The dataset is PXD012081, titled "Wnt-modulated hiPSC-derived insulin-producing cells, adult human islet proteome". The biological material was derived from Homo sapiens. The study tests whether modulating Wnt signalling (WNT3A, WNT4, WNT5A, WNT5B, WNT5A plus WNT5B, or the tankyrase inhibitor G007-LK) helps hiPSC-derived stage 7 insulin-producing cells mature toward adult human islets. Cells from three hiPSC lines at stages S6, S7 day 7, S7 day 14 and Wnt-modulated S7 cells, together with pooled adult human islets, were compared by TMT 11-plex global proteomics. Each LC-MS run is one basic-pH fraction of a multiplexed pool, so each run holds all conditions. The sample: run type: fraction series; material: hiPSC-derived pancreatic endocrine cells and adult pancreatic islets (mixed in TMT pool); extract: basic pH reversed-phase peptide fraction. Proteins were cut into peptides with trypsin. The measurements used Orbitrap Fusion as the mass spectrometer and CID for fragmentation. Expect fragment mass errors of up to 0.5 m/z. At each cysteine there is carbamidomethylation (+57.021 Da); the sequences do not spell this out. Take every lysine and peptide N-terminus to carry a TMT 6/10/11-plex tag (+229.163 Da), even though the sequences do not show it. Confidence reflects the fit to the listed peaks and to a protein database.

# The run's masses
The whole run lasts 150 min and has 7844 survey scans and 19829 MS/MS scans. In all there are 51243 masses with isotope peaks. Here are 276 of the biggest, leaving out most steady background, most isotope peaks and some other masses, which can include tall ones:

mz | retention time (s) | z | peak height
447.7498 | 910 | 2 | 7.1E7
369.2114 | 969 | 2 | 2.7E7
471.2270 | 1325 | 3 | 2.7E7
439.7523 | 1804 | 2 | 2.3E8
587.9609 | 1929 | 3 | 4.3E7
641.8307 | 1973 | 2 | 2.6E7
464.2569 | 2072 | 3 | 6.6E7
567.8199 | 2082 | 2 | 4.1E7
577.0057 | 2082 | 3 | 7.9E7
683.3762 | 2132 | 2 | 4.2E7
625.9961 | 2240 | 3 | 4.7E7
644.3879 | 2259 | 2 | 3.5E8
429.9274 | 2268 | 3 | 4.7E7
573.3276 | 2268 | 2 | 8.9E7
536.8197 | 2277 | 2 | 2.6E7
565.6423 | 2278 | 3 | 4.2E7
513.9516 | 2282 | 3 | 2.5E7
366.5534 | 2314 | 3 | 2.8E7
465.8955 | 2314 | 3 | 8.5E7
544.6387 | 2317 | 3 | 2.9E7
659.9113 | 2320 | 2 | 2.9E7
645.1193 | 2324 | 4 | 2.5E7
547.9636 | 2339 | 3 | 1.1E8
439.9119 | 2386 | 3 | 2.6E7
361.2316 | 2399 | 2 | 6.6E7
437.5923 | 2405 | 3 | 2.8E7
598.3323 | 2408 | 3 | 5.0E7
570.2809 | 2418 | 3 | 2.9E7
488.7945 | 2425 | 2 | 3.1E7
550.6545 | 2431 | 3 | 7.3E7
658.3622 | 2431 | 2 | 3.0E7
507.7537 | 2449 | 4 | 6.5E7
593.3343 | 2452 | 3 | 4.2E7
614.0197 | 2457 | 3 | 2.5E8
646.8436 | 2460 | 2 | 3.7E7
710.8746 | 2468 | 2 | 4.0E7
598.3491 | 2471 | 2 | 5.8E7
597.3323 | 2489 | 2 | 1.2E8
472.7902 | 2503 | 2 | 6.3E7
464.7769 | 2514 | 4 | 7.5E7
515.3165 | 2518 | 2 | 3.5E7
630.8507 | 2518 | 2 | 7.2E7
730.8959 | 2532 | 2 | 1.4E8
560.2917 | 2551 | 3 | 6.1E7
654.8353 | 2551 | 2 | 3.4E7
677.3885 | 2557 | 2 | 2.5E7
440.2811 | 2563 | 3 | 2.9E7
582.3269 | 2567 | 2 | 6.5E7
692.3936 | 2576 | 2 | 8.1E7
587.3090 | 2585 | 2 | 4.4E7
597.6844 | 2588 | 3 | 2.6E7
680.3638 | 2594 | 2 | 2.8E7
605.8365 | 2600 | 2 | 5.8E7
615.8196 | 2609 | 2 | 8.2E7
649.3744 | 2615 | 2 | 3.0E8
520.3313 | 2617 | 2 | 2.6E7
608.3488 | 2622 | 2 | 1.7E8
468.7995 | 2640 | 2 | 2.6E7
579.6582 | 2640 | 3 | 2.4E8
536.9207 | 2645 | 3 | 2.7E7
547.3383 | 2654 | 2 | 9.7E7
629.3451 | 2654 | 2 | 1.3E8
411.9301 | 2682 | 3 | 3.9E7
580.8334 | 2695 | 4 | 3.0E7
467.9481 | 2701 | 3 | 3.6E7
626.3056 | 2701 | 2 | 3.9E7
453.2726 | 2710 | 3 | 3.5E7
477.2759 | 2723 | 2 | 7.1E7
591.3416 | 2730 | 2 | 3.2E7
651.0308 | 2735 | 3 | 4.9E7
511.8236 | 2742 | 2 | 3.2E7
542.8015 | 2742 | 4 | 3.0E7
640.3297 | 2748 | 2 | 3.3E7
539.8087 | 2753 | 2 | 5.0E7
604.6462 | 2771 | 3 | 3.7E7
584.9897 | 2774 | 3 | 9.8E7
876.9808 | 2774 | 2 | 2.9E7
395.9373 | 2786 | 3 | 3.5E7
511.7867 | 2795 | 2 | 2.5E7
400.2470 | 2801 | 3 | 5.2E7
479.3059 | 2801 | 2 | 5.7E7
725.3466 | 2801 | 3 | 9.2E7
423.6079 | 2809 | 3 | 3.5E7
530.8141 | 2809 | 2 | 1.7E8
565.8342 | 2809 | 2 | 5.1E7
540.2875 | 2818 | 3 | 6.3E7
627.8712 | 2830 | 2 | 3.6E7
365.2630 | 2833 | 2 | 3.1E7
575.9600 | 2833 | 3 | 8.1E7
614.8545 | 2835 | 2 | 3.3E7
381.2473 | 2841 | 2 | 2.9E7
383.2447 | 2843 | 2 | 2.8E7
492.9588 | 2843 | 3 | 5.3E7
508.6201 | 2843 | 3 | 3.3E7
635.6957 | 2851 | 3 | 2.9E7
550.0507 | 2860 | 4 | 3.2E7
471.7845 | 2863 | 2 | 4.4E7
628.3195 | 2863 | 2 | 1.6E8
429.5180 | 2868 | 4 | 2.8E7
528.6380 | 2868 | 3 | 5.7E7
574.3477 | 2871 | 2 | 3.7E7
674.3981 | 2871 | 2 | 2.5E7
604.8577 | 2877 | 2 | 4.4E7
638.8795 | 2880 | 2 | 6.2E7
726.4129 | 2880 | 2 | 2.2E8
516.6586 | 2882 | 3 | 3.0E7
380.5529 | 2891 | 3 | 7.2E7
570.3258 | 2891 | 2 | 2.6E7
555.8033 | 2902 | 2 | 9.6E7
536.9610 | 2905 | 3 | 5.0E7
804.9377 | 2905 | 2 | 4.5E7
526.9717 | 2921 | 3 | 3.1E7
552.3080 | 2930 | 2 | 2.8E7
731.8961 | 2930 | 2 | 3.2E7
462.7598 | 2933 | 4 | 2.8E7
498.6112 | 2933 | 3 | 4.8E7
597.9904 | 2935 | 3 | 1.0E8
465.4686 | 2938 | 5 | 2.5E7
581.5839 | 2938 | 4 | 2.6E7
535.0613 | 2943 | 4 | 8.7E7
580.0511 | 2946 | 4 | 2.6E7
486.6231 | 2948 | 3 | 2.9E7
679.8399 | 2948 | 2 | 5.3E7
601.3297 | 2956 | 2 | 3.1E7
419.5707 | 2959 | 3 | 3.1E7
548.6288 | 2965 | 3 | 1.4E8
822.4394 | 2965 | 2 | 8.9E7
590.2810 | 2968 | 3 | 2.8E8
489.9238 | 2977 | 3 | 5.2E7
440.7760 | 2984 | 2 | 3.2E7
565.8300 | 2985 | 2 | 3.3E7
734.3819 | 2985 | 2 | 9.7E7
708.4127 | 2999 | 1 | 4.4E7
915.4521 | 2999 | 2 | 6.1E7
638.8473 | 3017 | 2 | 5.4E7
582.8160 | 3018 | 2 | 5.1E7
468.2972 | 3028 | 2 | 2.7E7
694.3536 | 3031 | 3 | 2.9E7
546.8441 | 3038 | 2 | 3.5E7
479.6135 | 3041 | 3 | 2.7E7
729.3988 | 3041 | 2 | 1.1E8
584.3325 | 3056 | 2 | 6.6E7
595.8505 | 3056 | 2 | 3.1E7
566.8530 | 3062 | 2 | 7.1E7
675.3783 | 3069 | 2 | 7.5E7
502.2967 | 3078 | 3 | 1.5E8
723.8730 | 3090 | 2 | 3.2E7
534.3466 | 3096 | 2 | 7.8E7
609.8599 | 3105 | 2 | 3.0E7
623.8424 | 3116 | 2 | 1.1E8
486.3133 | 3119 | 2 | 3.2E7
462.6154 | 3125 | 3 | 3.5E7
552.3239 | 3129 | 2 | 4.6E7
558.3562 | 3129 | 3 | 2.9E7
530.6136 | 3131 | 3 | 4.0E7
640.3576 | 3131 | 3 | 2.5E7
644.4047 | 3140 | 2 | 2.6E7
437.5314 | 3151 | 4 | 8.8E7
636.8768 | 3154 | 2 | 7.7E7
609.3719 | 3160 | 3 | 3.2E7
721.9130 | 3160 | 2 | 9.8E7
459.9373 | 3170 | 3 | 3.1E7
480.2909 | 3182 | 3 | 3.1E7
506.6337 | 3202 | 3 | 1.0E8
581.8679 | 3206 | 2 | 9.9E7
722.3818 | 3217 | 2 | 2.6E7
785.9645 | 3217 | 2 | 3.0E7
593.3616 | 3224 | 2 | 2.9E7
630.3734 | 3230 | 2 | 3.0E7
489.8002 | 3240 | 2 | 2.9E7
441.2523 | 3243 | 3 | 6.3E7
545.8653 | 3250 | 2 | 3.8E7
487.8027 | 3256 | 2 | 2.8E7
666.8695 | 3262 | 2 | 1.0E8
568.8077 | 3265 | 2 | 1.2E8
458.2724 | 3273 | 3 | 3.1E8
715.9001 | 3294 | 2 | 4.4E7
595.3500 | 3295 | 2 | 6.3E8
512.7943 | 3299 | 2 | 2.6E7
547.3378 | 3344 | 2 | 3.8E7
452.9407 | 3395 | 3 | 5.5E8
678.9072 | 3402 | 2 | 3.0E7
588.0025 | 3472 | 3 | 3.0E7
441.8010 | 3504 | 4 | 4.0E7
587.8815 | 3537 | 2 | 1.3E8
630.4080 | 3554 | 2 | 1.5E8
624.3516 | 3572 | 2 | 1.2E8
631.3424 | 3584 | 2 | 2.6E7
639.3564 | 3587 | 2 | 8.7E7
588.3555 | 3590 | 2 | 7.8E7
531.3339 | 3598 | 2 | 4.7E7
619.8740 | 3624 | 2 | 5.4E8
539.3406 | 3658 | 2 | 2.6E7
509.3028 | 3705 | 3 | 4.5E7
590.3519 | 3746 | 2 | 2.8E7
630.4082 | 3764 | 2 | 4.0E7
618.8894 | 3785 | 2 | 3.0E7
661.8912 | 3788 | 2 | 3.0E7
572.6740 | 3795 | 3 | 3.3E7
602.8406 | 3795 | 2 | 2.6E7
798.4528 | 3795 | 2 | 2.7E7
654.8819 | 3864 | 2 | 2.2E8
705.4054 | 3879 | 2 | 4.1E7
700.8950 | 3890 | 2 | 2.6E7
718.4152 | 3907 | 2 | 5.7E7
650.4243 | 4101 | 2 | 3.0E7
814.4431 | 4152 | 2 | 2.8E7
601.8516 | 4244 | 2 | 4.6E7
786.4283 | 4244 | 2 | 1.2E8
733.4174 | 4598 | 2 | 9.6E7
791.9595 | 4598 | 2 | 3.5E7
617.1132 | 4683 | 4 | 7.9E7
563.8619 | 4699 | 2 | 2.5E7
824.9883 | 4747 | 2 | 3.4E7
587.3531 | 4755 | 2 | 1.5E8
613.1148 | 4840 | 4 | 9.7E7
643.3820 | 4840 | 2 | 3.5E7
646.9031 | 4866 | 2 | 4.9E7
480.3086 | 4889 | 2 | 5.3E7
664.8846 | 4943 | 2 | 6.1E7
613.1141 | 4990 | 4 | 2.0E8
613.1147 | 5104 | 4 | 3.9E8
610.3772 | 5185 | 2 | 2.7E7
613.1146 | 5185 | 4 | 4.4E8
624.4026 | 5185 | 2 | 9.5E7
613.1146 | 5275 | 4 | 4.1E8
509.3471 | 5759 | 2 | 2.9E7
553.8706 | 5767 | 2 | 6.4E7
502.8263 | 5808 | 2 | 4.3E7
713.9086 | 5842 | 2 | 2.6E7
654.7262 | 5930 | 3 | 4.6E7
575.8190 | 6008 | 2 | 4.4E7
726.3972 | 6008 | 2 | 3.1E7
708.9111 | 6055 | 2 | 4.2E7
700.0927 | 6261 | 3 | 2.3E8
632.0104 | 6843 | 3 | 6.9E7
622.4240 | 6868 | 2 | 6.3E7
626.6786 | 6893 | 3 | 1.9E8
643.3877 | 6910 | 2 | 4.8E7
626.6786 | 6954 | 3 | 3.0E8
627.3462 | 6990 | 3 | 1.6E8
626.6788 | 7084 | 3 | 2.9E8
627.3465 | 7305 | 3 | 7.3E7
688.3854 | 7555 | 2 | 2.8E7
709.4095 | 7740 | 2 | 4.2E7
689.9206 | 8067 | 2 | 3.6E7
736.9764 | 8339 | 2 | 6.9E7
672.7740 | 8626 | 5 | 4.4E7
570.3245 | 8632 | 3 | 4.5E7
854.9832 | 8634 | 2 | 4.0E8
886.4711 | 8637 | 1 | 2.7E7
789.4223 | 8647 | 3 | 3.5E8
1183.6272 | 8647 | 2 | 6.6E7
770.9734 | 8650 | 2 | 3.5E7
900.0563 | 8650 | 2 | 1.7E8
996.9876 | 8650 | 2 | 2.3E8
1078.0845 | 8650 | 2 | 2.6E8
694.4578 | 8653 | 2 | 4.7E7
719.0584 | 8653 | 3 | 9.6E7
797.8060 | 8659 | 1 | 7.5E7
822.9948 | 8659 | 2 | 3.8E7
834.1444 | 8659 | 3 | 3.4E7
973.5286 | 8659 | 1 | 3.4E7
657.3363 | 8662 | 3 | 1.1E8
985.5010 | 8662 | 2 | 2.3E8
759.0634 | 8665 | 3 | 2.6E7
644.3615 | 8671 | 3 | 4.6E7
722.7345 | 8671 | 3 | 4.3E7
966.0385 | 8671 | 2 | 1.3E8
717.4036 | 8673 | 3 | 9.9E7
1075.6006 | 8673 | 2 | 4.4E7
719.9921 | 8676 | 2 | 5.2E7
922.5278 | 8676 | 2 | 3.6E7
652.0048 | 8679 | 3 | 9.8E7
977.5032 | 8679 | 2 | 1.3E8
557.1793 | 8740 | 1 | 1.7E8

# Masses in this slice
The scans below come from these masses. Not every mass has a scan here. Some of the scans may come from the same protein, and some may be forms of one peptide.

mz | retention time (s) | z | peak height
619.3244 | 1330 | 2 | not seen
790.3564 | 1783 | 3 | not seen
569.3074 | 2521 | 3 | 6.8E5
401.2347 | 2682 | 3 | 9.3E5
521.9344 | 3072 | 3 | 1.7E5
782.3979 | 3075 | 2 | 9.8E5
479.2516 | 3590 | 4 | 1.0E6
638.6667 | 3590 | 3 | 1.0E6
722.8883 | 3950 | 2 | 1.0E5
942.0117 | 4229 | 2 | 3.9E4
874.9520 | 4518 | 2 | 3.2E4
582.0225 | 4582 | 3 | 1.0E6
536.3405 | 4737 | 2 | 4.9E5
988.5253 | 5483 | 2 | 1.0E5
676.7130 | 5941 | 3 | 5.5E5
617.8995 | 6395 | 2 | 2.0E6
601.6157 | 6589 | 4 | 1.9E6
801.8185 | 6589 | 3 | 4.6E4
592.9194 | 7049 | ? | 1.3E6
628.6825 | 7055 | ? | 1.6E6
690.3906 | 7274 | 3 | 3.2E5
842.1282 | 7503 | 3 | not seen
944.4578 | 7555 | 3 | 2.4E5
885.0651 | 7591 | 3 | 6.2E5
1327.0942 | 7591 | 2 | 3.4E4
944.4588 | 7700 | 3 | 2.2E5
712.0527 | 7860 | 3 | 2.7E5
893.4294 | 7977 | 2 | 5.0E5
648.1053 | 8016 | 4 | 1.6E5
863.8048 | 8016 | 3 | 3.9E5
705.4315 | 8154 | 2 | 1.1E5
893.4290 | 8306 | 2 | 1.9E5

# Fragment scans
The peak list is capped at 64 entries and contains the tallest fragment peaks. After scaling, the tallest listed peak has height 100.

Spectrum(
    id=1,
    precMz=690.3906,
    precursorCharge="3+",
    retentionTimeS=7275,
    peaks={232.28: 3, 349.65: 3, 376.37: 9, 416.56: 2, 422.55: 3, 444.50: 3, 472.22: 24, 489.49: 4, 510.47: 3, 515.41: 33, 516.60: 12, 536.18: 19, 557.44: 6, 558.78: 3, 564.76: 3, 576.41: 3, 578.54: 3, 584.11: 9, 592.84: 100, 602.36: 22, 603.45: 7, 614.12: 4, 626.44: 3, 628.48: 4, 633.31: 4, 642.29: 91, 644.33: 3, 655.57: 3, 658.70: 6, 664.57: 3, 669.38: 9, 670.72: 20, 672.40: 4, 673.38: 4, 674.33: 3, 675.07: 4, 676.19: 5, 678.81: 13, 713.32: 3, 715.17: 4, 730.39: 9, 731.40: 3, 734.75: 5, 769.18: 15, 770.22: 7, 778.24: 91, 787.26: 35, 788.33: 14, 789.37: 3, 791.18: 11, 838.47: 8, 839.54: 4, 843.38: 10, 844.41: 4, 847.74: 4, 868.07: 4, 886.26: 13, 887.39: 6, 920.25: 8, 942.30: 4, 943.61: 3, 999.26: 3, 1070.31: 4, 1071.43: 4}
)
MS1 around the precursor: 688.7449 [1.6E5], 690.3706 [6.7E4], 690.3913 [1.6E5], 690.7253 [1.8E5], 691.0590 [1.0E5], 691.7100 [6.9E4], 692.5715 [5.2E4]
Sequence: TILSAQVQLVGQSPGEGR (prob. 99%)
Protein: tRNA pseudouridine(38/39) synthase (PUS3, Q9BZE2)
Matched peaks: y2 = 232.28, y5 = 515.41, y6 = 602.36, y7 = 730.39, y8 = 787.26, y9 = 886.26, b3 = 557.44, b4 = 644.33, b6 = 843.38, b9²⁺ = 592.84, b10²⁺ = 642.29, b11²⁺ = 670.72, b13²⁺ = 778.24, b4-H2O = 626.44, b13-H2O²⁺ or y8-H2O = 769.18, y5 13C = 516.60, y6 13C = 603.45, y7 13C = 731.40, y8 13C = 788.33, b6 13C = 844.41, y9 13C = 887.39

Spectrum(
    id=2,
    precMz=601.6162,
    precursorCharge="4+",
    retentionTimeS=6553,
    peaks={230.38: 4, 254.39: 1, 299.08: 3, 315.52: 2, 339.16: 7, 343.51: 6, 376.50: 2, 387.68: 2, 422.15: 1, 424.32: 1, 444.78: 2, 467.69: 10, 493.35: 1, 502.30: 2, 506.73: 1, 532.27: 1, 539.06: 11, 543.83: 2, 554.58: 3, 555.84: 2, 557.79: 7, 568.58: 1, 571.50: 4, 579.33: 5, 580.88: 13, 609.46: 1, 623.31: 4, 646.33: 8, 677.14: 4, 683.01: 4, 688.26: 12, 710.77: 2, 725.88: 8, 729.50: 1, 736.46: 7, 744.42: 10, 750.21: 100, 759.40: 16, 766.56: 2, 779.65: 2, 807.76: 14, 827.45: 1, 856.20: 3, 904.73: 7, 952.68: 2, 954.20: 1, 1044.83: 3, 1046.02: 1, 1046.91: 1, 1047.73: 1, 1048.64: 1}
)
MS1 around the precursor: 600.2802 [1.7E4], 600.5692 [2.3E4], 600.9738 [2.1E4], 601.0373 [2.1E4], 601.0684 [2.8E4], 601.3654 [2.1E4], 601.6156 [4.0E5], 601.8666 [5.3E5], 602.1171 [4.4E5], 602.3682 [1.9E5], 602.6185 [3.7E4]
Sequence: LPRPPPPEMPESLKK (prob. 99%)
Protein: Solute carrier family 25 member 3 (SLC25A3, Q00325)
Matched peaks: y4²⁺ = 467.69, y9²⁺ = 759.40, y10²⁺ = 807.76, y10³⁺ = 539.06, y11²⁺ = 856.20, y12²⁺ = 904.73, b12²⁺ = 779.65, y5-H2O = 1044.83, y9-H2O²⁺ = 750.21, b3-NH3 = 579.33, y5-H2O 13C = 1046.02

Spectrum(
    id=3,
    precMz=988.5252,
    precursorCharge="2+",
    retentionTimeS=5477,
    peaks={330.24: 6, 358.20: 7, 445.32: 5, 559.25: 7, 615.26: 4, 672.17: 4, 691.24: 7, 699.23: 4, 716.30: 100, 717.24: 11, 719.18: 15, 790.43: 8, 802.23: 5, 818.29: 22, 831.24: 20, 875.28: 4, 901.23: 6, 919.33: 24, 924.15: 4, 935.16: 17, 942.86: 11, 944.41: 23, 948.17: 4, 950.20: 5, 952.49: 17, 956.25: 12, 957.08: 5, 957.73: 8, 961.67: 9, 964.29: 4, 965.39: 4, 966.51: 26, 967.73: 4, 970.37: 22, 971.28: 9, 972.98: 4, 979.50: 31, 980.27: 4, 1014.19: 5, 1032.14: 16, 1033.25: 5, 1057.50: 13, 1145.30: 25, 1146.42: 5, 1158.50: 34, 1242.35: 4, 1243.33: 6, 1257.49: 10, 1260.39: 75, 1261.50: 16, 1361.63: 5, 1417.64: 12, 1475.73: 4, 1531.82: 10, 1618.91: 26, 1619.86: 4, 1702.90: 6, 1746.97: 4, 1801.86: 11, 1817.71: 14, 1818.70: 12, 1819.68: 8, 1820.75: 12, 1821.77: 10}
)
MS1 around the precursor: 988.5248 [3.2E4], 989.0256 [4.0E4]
Sequence: QSNCVTLLDTNQVVR (prob. 99%)
Protein: von Willebrand factor A domain-containing protein 8 (VWA8, A3KMH1)
Matched peaks: y5 = 615.26, y6 = 716.30, y7 = 831.24, y8 = 944.41, y9 = 1057.50, y10 = 1158.50, y11 = 1257.49, y12 = 1417.64, y13 = 1531.82, b1 = 358.20, b2 = 445.32, b3 = 559.25, b4 = 719.18, b5 = 818.29, b6 = 919.33, b9 = 1260.39, b10 = 1361.63, b11 = 1475.73, b13 = 1702.90, b14 = 1801.86, y6-NH3 = 699.23, b6-H2O = 901.23, a1 = 330.24, a4 = 691.24, a5 = 790.43, precursor-H2O²⁺ = 979.50, y6 13C = 717.24, b9 13C = 1261.50

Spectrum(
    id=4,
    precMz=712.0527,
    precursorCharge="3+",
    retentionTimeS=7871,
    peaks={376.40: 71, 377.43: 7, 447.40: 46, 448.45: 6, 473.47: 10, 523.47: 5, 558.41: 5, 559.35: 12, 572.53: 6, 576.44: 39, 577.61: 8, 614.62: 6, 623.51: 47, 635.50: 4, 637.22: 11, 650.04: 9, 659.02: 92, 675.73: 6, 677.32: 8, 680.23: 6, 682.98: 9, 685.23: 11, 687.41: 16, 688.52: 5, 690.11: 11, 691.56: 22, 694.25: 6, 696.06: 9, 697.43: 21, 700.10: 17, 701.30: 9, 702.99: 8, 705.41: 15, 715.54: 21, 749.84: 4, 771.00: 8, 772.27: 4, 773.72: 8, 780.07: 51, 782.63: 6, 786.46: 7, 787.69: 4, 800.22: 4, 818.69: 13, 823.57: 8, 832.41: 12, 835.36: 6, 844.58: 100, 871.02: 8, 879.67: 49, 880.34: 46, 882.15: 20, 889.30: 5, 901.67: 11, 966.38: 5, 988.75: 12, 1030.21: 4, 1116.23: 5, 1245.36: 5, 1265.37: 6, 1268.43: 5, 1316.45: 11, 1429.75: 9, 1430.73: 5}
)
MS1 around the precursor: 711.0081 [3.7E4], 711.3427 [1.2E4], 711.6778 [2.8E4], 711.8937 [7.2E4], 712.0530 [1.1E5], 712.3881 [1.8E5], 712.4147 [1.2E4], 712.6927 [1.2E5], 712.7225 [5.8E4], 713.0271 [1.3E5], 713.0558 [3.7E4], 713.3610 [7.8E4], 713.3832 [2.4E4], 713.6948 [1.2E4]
Sequence: SLEVWGSQEALEEAK (prob. 99%)
Protein: DNA repair protein complementing XP-A cells (XPA, P23025)
Matched peaks: y1 = 376.40, y2 = 447.40, y3 = 576.44, y4 = 705.41, y5 = 818.69, b6 = 901.67, b7 = 988.75, b9²⁺ = 623.51, b10²⁺ = 659.02, b11 = 1429.75, b11²⁺ = 715.54, b12²⁺ = 780.07, b14²⁺ = 880.34, y3-H2O = 558.41, y4-H2O = 687.41, b9-H2O²⁺ = 614.62, b10-H2O²⁺ = 650.04, b12-H2O²⁺ = 771.00, b14-H2O²⁺ = 871.02, b5 or b13²⁺ = 844.58, y1 13C = 377.43, y2 13C = 448.45, y3 13C = 577.61, b11 13C = 1430.73

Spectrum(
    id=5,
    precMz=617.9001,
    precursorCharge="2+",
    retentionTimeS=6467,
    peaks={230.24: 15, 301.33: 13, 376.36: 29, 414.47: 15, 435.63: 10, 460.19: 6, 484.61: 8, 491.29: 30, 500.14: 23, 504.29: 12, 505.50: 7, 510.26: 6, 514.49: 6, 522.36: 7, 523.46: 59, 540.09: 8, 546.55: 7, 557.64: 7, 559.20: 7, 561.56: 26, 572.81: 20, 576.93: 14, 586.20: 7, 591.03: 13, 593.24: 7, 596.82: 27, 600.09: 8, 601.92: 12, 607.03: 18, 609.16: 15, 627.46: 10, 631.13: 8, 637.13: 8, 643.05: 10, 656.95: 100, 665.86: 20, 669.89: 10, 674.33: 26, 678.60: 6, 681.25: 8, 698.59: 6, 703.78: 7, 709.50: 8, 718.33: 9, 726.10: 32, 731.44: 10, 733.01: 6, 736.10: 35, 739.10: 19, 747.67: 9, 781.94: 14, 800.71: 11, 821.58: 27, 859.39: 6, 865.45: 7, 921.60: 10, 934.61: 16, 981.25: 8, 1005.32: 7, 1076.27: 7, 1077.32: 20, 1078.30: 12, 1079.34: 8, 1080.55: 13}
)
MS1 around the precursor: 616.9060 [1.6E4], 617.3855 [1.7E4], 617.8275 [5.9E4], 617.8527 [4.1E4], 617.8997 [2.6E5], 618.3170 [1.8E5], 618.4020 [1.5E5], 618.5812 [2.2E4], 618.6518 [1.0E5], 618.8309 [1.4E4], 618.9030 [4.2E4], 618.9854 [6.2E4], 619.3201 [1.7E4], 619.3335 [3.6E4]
Sequence: ALFGLQK (prob. 95%)
Protein: EGF-like repeat and discoidin I-like domain-containing protein 3 (EDIL3, O43854)
Matched peaks: y1 = 376.36, y2 = 504.29, y4 = 674.33, y5 = 821.58, y6 = 934.61, b1 = 301.33, b2 = 414.47, b3 = 561.56, b5 = 731.44, precursor-H2O²⁺ = 609.16

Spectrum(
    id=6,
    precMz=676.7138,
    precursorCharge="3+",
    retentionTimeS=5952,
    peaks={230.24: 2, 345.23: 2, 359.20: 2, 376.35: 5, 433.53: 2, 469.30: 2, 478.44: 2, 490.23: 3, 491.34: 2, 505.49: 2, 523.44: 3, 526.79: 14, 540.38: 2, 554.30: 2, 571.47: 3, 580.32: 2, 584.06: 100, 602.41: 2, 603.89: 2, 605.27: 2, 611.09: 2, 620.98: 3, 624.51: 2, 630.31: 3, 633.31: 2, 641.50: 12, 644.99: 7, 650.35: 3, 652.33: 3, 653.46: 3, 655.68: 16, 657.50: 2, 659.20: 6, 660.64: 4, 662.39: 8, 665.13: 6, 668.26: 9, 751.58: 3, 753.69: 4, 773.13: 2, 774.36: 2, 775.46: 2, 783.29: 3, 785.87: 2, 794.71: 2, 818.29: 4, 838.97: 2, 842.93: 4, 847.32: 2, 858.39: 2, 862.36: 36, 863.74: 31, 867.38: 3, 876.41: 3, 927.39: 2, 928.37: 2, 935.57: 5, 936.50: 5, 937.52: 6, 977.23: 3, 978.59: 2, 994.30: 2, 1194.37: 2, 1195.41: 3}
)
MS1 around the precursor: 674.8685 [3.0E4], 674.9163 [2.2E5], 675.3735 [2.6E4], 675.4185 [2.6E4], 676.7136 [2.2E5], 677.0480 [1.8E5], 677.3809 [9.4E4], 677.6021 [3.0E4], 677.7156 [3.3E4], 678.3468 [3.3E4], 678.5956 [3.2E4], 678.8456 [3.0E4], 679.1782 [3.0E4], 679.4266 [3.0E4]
Sequence: DYAKDDPLEFK (prob. 75%)
Protein: Integrin alpha-V (ITGAV, P06756), if the peptide is right
Matched peaks: y1 = 376.35, y2 = 523.44, y3 = 652.33, y5 = 862.36, b4 = 936.50, b5²⁺ = 526.79, b6²⁺ = 584.06, y1-NH3 = 359.20, b2-H2O = 490.23

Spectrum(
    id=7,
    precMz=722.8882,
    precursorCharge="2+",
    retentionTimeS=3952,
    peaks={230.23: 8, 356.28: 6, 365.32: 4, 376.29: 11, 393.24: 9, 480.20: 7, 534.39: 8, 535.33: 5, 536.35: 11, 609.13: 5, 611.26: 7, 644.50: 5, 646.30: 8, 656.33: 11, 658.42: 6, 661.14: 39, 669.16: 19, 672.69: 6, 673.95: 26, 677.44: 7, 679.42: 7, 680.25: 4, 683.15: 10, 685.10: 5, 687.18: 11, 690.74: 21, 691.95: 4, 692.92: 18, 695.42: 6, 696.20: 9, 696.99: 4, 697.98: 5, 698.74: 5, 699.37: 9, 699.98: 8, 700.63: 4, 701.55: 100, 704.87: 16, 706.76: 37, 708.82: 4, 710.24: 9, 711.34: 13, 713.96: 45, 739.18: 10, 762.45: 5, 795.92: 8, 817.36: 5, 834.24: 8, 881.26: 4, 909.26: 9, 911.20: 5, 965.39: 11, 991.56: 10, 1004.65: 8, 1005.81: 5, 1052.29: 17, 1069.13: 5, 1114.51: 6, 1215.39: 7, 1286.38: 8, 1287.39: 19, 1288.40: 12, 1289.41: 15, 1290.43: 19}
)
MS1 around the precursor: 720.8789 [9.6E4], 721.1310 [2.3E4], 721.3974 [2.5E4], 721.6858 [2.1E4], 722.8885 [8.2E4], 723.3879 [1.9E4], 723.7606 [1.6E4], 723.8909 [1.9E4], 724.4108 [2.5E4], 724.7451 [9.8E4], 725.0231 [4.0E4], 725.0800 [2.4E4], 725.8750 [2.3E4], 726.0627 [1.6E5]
Sequence: YSMQGLCK (prob. 99%)
Protein: Solute carrier family 25 member 3 (SLC25A3, Q00325)
Matched peaks: y1 = 376.29, y2 = 536.35, y4 = 706.76, y6 = 965.39, b1 = 393.24, b2 = 480.20, b3 = 611.26, b4 = 739.18, b6 = 909.26, y5-NH3 = 817.36, a1 = 365.32, a4 = 711.34, precursor-H2O²⁺ = 713.96

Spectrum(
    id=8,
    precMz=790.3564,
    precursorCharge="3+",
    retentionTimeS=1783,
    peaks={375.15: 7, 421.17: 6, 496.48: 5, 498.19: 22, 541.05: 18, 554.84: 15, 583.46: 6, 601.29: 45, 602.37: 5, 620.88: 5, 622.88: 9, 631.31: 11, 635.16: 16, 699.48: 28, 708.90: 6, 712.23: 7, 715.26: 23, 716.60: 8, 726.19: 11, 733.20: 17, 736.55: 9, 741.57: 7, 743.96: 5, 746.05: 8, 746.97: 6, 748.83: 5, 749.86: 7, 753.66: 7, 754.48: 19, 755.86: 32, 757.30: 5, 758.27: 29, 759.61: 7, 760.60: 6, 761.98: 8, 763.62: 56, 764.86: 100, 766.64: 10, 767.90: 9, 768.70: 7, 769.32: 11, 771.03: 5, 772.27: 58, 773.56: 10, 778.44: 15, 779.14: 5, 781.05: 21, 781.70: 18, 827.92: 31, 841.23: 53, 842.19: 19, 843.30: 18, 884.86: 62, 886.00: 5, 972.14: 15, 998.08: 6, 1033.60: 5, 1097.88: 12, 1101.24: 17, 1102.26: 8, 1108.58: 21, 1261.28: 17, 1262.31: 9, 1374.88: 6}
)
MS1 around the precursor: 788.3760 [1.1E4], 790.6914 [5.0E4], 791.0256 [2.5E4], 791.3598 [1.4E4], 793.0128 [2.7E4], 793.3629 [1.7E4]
Sequence: EHSEEPGICEEQNPEAER (prob. 99%)
Protein: Capping protein-inhibiting regulator of actin dynamics (CRACD, Q6ZU35)
Matched peaks: y3 = 375.15, y5 = 601.29, y6 = 715.26, y8 = 972.14, y9 = 1101.24, y10 = 1261.28, y10²⁺ = 631.31, y13²⁺ = 764.86, b4 = 712.23, b5 = 841.23, b5²⁺ = 421.17, b7²⁺ = 498.19, b8 = 1108.58, b8²⁺ = 554.84, b9²⁺ = 635.16, b10²⁺ = 699.48, b11²⁺ = 763.62, b12²⁺ = 827.92, b13²⁺ = 884.86, b15²⁺ = 998.08, b16²⁺ = 1033.60, b17²⁺ = 1097.88, y13-H2O²⁺ = 755.86, y5 13C = 602.37, b5 13C = 842.19, y9 13C = 1102.26, y10 13C = 1262.31

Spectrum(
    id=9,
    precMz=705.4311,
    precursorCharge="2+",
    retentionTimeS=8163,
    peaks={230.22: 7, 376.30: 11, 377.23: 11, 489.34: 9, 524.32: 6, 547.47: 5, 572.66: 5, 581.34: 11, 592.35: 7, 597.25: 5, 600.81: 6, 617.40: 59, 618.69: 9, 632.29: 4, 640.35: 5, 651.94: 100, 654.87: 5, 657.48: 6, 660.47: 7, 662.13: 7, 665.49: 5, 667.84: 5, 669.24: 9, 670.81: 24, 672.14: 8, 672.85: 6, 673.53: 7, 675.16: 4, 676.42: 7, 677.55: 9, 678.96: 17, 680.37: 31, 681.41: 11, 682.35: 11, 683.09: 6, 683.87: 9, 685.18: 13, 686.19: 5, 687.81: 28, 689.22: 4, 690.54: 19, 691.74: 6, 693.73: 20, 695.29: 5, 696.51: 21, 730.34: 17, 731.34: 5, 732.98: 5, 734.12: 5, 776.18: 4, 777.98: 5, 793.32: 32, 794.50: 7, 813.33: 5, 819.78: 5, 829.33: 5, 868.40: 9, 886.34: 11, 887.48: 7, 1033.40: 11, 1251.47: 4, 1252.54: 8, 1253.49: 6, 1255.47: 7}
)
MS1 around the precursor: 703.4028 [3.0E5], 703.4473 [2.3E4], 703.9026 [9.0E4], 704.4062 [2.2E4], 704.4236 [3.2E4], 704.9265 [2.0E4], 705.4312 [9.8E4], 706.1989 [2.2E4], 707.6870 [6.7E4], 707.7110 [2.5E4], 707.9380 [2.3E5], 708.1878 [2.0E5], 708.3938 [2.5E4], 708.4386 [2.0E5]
Sequence: FFGVIPSGK (prob. 99%)
Protein: Replication factor C subunit 1 (RFC1, P35251)
Matched peaks: y1 = 376.30, y4 = 617.40, y5 = 730.34, b1 = 377.23, b2 = 524.32, b3 = 581.34, b4 = 680.37, b5 = 793.32, precursor-H2O²⁺ = 696.51, b4 13C = 681.41, y5 13C = 731.34, b5 13C = 794.50

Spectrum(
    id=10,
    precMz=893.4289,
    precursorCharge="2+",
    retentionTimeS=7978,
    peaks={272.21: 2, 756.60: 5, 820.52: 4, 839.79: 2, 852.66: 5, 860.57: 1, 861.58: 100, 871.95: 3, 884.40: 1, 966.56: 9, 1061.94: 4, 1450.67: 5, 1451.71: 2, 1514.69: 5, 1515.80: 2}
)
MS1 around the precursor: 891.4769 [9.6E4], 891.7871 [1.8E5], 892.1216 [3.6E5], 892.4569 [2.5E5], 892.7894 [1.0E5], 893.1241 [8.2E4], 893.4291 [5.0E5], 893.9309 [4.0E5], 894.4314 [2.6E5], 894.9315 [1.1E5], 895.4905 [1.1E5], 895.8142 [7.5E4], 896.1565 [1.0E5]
Sequence: TLNM[Oxidation]DMFTWEPR (prob. 60%)
Protein: EGF-like repeat and discoidin I-like domain-containing protein 3 (EDIL3, O43854), if the peptide is right
Matched peaks: y2 = 272.21, y7 = 966.56, b5 = 820.52, b10 = 1514.69, b10 13C = 1515.80

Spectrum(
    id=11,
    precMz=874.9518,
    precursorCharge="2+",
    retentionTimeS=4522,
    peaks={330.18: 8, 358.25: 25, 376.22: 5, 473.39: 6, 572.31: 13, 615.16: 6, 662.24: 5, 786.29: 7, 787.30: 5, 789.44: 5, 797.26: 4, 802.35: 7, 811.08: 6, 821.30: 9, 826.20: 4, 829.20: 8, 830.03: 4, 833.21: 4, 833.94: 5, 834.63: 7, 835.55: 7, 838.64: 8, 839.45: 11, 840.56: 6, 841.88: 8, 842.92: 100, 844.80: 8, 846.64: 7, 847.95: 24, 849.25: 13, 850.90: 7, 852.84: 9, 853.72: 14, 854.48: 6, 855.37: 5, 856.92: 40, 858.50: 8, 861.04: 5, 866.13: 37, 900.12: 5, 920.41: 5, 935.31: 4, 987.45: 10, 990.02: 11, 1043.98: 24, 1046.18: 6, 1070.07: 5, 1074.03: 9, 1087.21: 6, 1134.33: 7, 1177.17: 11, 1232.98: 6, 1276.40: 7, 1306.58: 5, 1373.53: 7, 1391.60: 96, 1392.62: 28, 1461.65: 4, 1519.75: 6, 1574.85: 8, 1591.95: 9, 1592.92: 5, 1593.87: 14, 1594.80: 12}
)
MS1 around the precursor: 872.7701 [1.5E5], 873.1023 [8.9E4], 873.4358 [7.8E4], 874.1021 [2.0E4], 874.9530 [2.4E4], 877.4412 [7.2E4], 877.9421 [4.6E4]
Sequence: QPCFSAQEVGQLR (prob. 99%)
Protein: Jerky protein homolog (JRK, O75564)
Matched peaks: y4 = 473.39, y5 = 572.31, y9 = 987.45, y12 = 1391.60, b1 = 358.25, b3 = 615.16, b5 = 849.25, b6 = 920.41, b11 = 1461.65, b12 = 1574.85, y12-H2O = 1373.53, a1 = 330.18, a5 = 821.30, precursor-H2O²⁺ = 866.13, y12 13C = 1392.62

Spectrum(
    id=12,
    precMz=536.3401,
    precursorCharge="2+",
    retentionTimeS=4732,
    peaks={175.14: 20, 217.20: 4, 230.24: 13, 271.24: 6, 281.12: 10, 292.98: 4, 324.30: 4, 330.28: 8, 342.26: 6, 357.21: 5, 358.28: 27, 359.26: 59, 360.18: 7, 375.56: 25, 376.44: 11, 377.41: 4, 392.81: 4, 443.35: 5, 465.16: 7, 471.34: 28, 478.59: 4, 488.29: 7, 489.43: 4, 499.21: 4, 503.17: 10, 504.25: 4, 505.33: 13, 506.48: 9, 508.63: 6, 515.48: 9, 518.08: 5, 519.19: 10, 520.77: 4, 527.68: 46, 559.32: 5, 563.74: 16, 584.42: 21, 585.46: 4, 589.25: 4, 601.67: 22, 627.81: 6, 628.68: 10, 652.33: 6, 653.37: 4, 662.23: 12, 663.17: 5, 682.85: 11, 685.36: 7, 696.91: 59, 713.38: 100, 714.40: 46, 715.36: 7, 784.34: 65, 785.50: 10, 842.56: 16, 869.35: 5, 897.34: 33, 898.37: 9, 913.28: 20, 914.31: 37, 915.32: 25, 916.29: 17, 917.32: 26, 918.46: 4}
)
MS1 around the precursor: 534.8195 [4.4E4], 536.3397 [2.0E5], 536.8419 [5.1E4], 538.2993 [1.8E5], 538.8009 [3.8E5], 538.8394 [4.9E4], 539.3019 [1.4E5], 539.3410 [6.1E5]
Sequence: QILEALR (prob. 85%); or QLLEALR (prob. 10%)
Leucine and isoleucine cannot be told apart here.
Protein: Peripheral plasma membrane protein CASK (CASK, O14936) (or a close relative)
Matched peaks (best match): y1 = 175.14, y3 = 359.26, y4 = 488.29, b1 = 358.28, b2 = 471.34, b3 = 584.42, b4 = 713.38, y2-NH3 = 271.24, y3-NH3 = 342.26, a1 = 330.28, a2 = 443.35, precursor-H2O²⁺ = 527.68, y3 13C = 360.18, b3 13C = 585.46

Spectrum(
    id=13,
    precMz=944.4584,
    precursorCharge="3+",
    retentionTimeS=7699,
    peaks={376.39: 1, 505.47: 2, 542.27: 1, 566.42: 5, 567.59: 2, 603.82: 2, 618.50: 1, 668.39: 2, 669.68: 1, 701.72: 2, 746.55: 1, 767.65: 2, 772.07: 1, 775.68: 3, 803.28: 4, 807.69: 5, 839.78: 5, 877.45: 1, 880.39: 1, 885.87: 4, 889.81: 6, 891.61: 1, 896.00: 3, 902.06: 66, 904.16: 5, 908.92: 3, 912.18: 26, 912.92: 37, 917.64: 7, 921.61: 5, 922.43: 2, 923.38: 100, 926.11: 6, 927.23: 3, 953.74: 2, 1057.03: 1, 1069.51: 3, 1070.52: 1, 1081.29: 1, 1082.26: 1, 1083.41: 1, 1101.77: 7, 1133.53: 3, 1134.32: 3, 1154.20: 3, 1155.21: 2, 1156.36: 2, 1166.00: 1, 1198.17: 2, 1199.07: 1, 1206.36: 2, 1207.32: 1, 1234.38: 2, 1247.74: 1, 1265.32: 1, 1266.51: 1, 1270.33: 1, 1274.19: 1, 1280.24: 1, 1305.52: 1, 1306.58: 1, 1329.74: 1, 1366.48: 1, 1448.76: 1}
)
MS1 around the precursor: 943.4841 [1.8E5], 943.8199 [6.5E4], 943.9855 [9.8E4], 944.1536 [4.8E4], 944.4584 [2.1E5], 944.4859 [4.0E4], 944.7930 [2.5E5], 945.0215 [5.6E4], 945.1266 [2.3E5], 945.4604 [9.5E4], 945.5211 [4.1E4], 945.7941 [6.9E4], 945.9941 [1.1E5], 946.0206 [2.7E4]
Sequence: AAGLATM[Oxidation]ISTM[Oxidation]RPDIDNMDEYVR (prob. 90%)
Protein: Splicing factor 3B subunit 1 (SF3B1, O75533)
Matched peaks: y7 = 926.11, y9 = 1154.20, y14²⁺ = 885.87, b15²⁺ = 896.00, b19²⁺ = 1133.53, y7 13C = 927.23, y9 13C = 1155.21

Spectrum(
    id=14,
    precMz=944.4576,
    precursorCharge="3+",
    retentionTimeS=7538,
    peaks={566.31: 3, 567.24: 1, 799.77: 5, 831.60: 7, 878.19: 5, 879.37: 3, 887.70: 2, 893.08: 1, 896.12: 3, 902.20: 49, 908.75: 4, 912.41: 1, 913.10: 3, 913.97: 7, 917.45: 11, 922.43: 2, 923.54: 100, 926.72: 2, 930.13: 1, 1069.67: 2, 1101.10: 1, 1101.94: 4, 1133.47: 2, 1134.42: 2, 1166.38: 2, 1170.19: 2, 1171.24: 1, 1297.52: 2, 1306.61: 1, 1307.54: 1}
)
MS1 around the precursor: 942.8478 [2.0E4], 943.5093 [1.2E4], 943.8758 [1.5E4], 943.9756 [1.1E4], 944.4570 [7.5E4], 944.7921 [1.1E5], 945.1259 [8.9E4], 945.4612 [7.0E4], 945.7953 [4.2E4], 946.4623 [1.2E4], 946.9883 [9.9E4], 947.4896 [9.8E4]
Sequence: AAGLATM[Oxidation]ISTMRPDIDNM[Oxidation]DEYVR (prob. 25%); or AAGLATMISTM[Oxidation]RPDIDNM[Oxidation]DEYVR (prob. 20%); or AAGLATM[Oxidation]ISTM[Oxidation]RPDIDNMDEYVR (prob. 10%)
The peaks do not settle the modification site.
Protein: Splicing factor 3B subunit 1 (SF3B1, O75533), if the peptide is right
Matched peaks (best match): y4 = 566.31, b14²⁺ = 831.60, y4 13C = 567.24

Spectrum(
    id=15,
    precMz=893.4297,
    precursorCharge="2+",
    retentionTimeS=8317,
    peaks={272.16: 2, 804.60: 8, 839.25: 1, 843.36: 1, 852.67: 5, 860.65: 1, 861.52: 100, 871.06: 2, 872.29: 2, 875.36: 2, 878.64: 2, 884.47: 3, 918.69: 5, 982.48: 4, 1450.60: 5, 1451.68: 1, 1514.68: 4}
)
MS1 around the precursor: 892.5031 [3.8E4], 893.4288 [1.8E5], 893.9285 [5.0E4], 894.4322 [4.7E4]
Sequence: TLNMDM[Oxidation]FTWEPR (prob. 60%)
Protein: EGF-like repeat and discoidin I-like domain-containing protein 3 (EDIL3, O43854), if the peptide is right
Matched peaks: y2 = 272.16, y7 = 982.48, b5 = 804.60, b10 = 1514.68, precursor-H2O²⁺ = 884.47

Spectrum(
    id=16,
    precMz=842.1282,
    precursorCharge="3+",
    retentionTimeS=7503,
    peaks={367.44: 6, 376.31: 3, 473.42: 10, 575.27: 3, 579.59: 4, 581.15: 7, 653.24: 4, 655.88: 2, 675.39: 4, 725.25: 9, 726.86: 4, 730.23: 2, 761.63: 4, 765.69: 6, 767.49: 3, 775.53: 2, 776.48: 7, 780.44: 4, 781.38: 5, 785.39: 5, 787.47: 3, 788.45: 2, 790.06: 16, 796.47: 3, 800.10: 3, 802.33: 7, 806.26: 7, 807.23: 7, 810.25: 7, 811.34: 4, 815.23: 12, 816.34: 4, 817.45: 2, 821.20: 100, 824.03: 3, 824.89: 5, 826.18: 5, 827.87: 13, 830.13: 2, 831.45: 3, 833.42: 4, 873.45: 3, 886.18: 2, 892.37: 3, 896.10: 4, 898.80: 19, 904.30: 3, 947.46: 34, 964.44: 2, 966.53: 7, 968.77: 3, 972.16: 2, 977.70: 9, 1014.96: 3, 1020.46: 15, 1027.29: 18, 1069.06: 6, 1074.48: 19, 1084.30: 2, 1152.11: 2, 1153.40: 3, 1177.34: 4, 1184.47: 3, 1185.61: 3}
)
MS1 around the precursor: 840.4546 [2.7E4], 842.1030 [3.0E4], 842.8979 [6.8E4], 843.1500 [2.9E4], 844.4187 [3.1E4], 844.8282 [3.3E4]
Sequence: QQEM[Oxidation]MAALTDAIQDKK (prob. 55%); or QQEMM[Oxidation]AALTDAIQDKK (prob. 30%)
The peaks do not settle the modification site.
Protein: Stalled ribosome sensor GCN1 (GCN1, Q92616)
Matched peaks (best match): y1 = 376.31, y14²⁺ = 1020.46, y15²⁺ = 1084.30, b6 = 964.44, b6-NH3 = 947.46

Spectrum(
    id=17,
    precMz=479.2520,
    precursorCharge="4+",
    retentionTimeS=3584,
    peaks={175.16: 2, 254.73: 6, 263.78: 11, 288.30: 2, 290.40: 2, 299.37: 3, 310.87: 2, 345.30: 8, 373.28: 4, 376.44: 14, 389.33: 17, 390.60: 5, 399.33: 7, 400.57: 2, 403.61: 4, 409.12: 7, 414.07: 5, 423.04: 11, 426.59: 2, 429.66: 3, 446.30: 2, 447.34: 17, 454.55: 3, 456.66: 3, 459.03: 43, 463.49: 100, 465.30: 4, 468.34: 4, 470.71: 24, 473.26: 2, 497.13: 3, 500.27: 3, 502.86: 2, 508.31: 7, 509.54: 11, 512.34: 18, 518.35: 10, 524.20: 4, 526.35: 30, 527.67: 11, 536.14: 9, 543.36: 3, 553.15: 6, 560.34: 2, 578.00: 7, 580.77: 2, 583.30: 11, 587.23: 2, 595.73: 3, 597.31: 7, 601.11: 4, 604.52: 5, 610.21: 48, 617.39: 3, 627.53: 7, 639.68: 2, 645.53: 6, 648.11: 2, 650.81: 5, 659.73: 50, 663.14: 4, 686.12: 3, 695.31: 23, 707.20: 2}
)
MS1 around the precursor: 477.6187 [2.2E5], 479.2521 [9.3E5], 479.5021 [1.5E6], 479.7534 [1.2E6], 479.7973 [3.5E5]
Sequence: DQM[Oxidation]SHLFNVAHTLR (prob. 99%)
Protein: Multifunctional protein CAD (CAD, P27708)
Matched peaks: y3 = 389.33, y4 = 526.35, y4²⁺ = 263.78, y5 = 597.31, y9²⁺ = 536.14, y10²⁺ = 604.52, b1 = 345.30, b2 = 473.26, b5²⁺ = 423.04, b8²⁺ = 610.21, b9²⁺ = 659.73, b10²⁺ = 695.31, b11³⁺ = 509.54

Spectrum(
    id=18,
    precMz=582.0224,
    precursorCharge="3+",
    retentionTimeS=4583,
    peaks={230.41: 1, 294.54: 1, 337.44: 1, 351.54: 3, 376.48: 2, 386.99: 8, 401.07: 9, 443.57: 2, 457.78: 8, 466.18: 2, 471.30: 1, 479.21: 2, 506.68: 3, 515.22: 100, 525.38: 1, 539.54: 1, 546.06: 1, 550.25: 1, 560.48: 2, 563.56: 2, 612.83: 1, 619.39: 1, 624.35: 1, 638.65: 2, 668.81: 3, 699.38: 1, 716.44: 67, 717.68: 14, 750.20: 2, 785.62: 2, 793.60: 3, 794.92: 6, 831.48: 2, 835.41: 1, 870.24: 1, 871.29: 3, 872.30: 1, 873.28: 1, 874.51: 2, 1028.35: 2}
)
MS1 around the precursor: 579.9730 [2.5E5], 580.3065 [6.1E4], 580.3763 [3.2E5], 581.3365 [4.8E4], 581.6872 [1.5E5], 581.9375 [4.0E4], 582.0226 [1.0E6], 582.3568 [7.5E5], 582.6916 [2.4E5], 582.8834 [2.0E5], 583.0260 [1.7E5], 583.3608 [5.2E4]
Sequence: KNVIDPPIYAR (prob. 99%)
Protein: EGF-like repeat and discoidin I-like domain-containing protein 3 (EDIL3, O43854)
Matched peaks: y6 = 716.44, b2²⁺ = 351.54, b3²⁺ = 401.07, b5²⁺ = 515.22, b6²⁺ = 563.56, b8²⁺ = 668.81, b9²⁺ = 750.20

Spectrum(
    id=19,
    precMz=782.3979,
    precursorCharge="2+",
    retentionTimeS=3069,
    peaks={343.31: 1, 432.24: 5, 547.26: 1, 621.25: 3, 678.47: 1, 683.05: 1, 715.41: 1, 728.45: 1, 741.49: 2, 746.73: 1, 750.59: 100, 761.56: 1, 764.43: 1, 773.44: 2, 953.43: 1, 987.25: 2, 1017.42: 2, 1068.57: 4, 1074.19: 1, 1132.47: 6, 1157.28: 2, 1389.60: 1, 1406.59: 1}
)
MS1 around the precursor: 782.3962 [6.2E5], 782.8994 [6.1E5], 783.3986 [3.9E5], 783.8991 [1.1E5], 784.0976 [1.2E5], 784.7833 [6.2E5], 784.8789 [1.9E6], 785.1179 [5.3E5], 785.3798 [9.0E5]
Sequence: LM[Oxidation]SPTLEDQER (prob. 90%)
Protein: Splicing factor 3B subunit 1 (SF3B1, O75533)
Matched peaks: y3 = 432.24, y4 = 547.26, y8 = 987.25, b7 = 1017.42, b8 = 1132.47, b10 = 1389.60

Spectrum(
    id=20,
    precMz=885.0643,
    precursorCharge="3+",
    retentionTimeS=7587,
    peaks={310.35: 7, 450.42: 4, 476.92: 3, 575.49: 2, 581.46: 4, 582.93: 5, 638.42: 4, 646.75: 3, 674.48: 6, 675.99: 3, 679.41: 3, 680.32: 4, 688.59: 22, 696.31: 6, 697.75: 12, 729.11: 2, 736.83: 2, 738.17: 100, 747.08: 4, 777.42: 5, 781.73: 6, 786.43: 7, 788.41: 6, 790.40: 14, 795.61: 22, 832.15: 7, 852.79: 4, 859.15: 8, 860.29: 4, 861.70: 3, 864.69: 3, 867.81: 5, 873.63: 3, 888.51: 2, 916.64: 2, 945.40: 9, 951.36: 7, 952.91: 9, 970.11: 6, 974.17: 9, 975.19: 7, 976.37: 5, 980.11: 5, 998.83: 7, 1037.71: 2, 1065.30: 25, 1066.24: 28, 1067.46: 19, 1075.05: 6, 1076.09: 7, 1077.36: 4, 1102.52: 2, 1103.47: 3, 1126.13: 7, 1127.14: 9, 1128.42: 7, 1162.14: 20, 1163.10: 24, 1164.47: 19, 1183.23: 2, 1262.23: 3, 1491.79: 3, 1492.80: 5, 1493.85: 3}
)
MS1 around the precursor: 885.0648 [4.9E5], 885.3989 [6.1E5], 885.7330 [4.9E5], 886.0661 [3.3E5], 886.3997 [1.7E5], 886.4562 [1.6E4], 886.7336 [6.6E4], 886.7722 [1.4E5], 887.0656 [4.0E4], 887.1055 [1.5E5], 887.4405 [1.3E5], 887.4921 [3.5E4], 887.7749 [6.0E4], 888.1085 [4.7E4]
Sequence: TIMVNYNPETVSTDYDMCDR (prob. 99%)
Protein: Multifunctional protein CAD (CAD, P27708)
Matched peaks: y6 = 859.15, y7 = 974.17, b5 = 788.41, b6 = 951.36, b7 = 1065.30, b11 = 1491.79, b12²⁺ = 790.40, b17²⁺ = 1102.52, y12-NH3²⁺ or b11-NH3²⁺ = 738.17, y9 or y19²⁺ = 1162.14, y6 13C = 860.29, y7 13C = 975.19

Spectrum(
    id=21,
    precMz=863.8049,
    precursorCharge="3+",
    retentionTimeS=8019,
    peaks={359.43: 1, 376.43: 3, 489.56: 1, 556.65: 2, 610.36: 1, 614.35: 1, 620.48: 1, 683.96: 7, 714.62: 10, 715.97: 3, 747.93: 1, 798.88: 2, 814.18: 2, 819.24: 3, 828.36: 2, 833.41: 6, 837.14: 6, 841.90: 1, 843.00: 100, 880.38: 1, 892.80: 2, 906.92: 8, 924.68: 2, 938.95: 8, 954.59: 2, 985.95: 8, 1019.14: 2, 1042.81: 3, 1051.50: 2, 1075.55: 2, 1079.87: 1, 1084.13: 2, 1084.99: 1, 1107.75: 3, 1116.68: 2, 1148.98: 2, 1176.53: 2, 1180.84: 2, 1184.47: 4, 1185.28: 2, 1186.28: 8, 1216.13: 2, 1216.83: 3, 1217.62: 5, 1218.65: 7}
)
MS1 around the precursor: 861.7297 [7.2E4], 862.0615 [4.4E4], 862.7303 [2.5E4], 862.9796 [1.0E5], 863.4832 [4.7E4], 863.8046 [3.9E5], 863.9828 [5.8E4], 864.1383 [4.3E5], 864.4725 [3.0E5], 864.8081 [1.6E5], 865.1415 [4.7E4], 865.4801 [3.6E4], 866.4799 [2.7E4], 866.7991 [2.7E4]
Sequence: EM[Oxidation]NPNYTEFKFPQIK (prob. 99%)
Protein: Glycogen synthase kinase-3 beta (GSK3B, P49841) (or a close relative)
Matched peaks: y1 = 376.43, y4 = 714.62, y12²⁺ = 985.95, b11²⁺ = 938.95

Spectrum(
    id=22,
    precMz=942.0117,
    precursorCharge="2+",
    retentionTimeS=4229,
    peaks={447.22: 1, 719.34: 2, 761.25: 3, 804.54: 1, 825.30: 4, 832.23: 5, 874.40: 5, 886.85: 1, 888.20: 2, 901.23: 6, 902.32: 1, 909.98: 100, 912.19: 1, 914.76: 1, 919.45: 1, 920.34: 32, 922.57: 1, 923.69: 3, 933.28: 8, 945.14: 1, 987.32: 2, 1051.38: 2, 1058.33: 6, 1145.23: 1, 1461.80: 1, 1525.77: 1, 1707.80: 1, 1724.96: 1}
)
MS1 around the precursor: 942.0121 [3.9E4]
Sequence: QSCNILISTM[Oxidation]NK (prob. 99%)
Protein: Dynactin subunit 1 (DCTN1, Q14203)
Matched peaks: y5 = 825.30, y7 = 1051.38, b5 = 832.23, b7 = 1058.33, y6-H2O = 920.34

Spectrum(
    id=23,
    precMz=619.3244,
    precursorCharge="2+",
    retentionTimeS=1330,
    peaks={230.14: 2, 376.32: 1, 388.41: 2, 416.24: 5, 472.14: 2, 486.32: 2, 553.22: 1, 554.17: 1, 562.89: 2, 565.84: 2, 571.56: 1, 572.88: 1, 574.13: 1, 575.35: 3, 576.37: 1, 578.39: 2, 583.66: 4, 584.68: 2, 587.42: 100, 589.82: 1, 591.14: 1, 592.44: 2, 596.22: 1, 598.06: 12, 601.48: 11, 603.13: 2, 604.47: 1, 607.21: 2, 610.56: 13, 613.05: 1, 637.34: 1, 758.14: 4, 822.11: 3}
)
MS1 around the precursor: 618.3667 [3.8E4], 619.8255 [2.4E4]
Sequence: SVM[Oxidation]SGDQLR (prob. 90%)
Protein: GTPase-activating protein and VPS9 domain-containing protein 1 (GAPVD1, Q14C86)
Matched peaks: b3 = 562.89

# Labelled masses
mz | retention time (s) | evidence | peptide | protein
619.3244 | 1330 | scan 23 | SVM[Oxidation]SGDQLR | GAPVD1
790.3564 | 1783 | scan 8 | EHSEEPGICEEQNPEAER | CRACD
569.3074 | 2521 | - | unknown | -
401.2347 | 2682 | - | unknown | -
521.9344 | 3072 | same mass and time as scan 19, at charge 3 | LM[Oxidation]SPTLEDQER | SF3B1
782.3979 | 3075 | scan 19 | LM[Oxidation]SPTLEDQER | SF3B1
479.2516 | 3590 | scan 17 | DQM[Oxidation]SHLFNVAHTLR | CAD
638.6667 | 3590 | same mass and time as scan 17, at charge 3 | DQM[Oxidation]SHLFNVAHTLR | CAD
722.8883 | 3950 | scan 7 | YSMQGLCK | SLC25A3
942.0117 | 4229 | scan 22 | QSCNILISTM[Oxidation]NK | DCTN1
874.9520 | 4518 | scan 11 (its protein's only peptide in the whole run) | QPCFSAQEVGQLR | JRK (rests on one peptide)
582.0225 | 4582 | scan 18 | KNVIDPPIYAR | EDIL3
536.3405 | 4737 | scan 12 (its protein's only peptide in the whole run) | QILEALR | CASK (or a close relative) (rests on one peptide)
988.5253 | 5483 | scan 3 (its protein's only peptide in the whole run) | QSNCVTLLDTNQVVR | VWA8 (rests on one peptide)
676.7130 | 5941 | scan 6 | DYAKDDPLEFK (uncertain) | ITGAV, if the peptide is right
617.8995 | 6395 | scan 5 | ALFGLQK | EDIL3
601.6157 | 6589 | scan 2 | LPRPPPPEMPESLKK | SLC25A3
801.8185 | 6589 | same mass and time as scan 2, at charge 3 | LPRPPPPEMPESLKK | SLC25A3
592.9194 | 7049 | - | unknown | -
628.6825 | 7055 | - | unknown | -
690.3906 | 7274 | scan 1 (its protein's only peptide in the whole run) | TILSAQVQLVGQSPGEGR | PUS3 (rests on one peptide)
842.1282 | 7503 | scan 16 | QQEM[Oxidation]MAALTDAIQDKK (site uncertain) | GCN1
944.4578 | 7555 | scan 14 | AAGLATM[Oxidation]ISTMRPDIDNM[Oxidation]DEYVR (only a guess) | SF3B1, if the peptide is right
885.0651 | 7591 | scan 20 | TIMVNYNPETVSTDYDMCDR | CAD
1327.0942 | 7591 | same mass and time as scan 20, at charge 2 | TIMVNYNPETVSTDYDMCDR | CAD
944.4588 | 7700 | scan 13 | AAGLATM[Oxidation]ISTM[Oxidation]RPDIDNMDEYVR | SF3B1
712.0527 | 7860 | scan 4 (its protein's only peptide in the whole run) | SLEVWGSQEALEEAK | XPA (rests on one peptide)
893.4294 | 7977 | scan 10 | TLNM[Oxidation]DMFTWEPR (uncertain) | EDIL3, if the peptide is right
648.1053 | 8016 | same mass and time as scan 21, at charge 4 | EM[Oxidation]NPNYTEFKFPQIK | GSK3B (or a close relative)
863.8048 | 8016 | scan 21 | EM[Oxidation]NPNYTEFKFPQIK | GSK3B (or a close relative)
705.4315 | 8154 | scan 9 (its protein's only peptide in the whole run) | FFGVIPSGK | RFC1 (rests on one peptide)
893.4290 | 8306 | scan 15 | TLNMDM[Oxidation]FTWEPR (uncertain) | EDIL3, if the peptide is right

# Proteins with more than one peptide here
- Scans 2 and 7: 2 peptides of Solute carrier family 25 member 3 (SLC25A3, Q00325). These scans cover residues 130-137 and 342-356 of its 362 residues.
- Scans 5 and 18: 2 peptides of EGF-like repeat and discoidin I-like domain-containing protein 3 (EDIL3, O43854). These scans cover residues 182-188 and 444-454 of its 480 residues. Scans 10 and 15 may belong here too.
- Scans 13 and 19: 2 peptides of Splicing factor 3B subunit 1 (SF3B1, O75533). These scans cover residues 539-549 and 603-625 of its 1304 residues. Scan 14 may belong here too.
- Scans 17 and 20: 2 peptides of Multifunctional protein CAD (CAD, P27708). These scans cover residues 969-988 and 1935-1948 of its 2225 residues.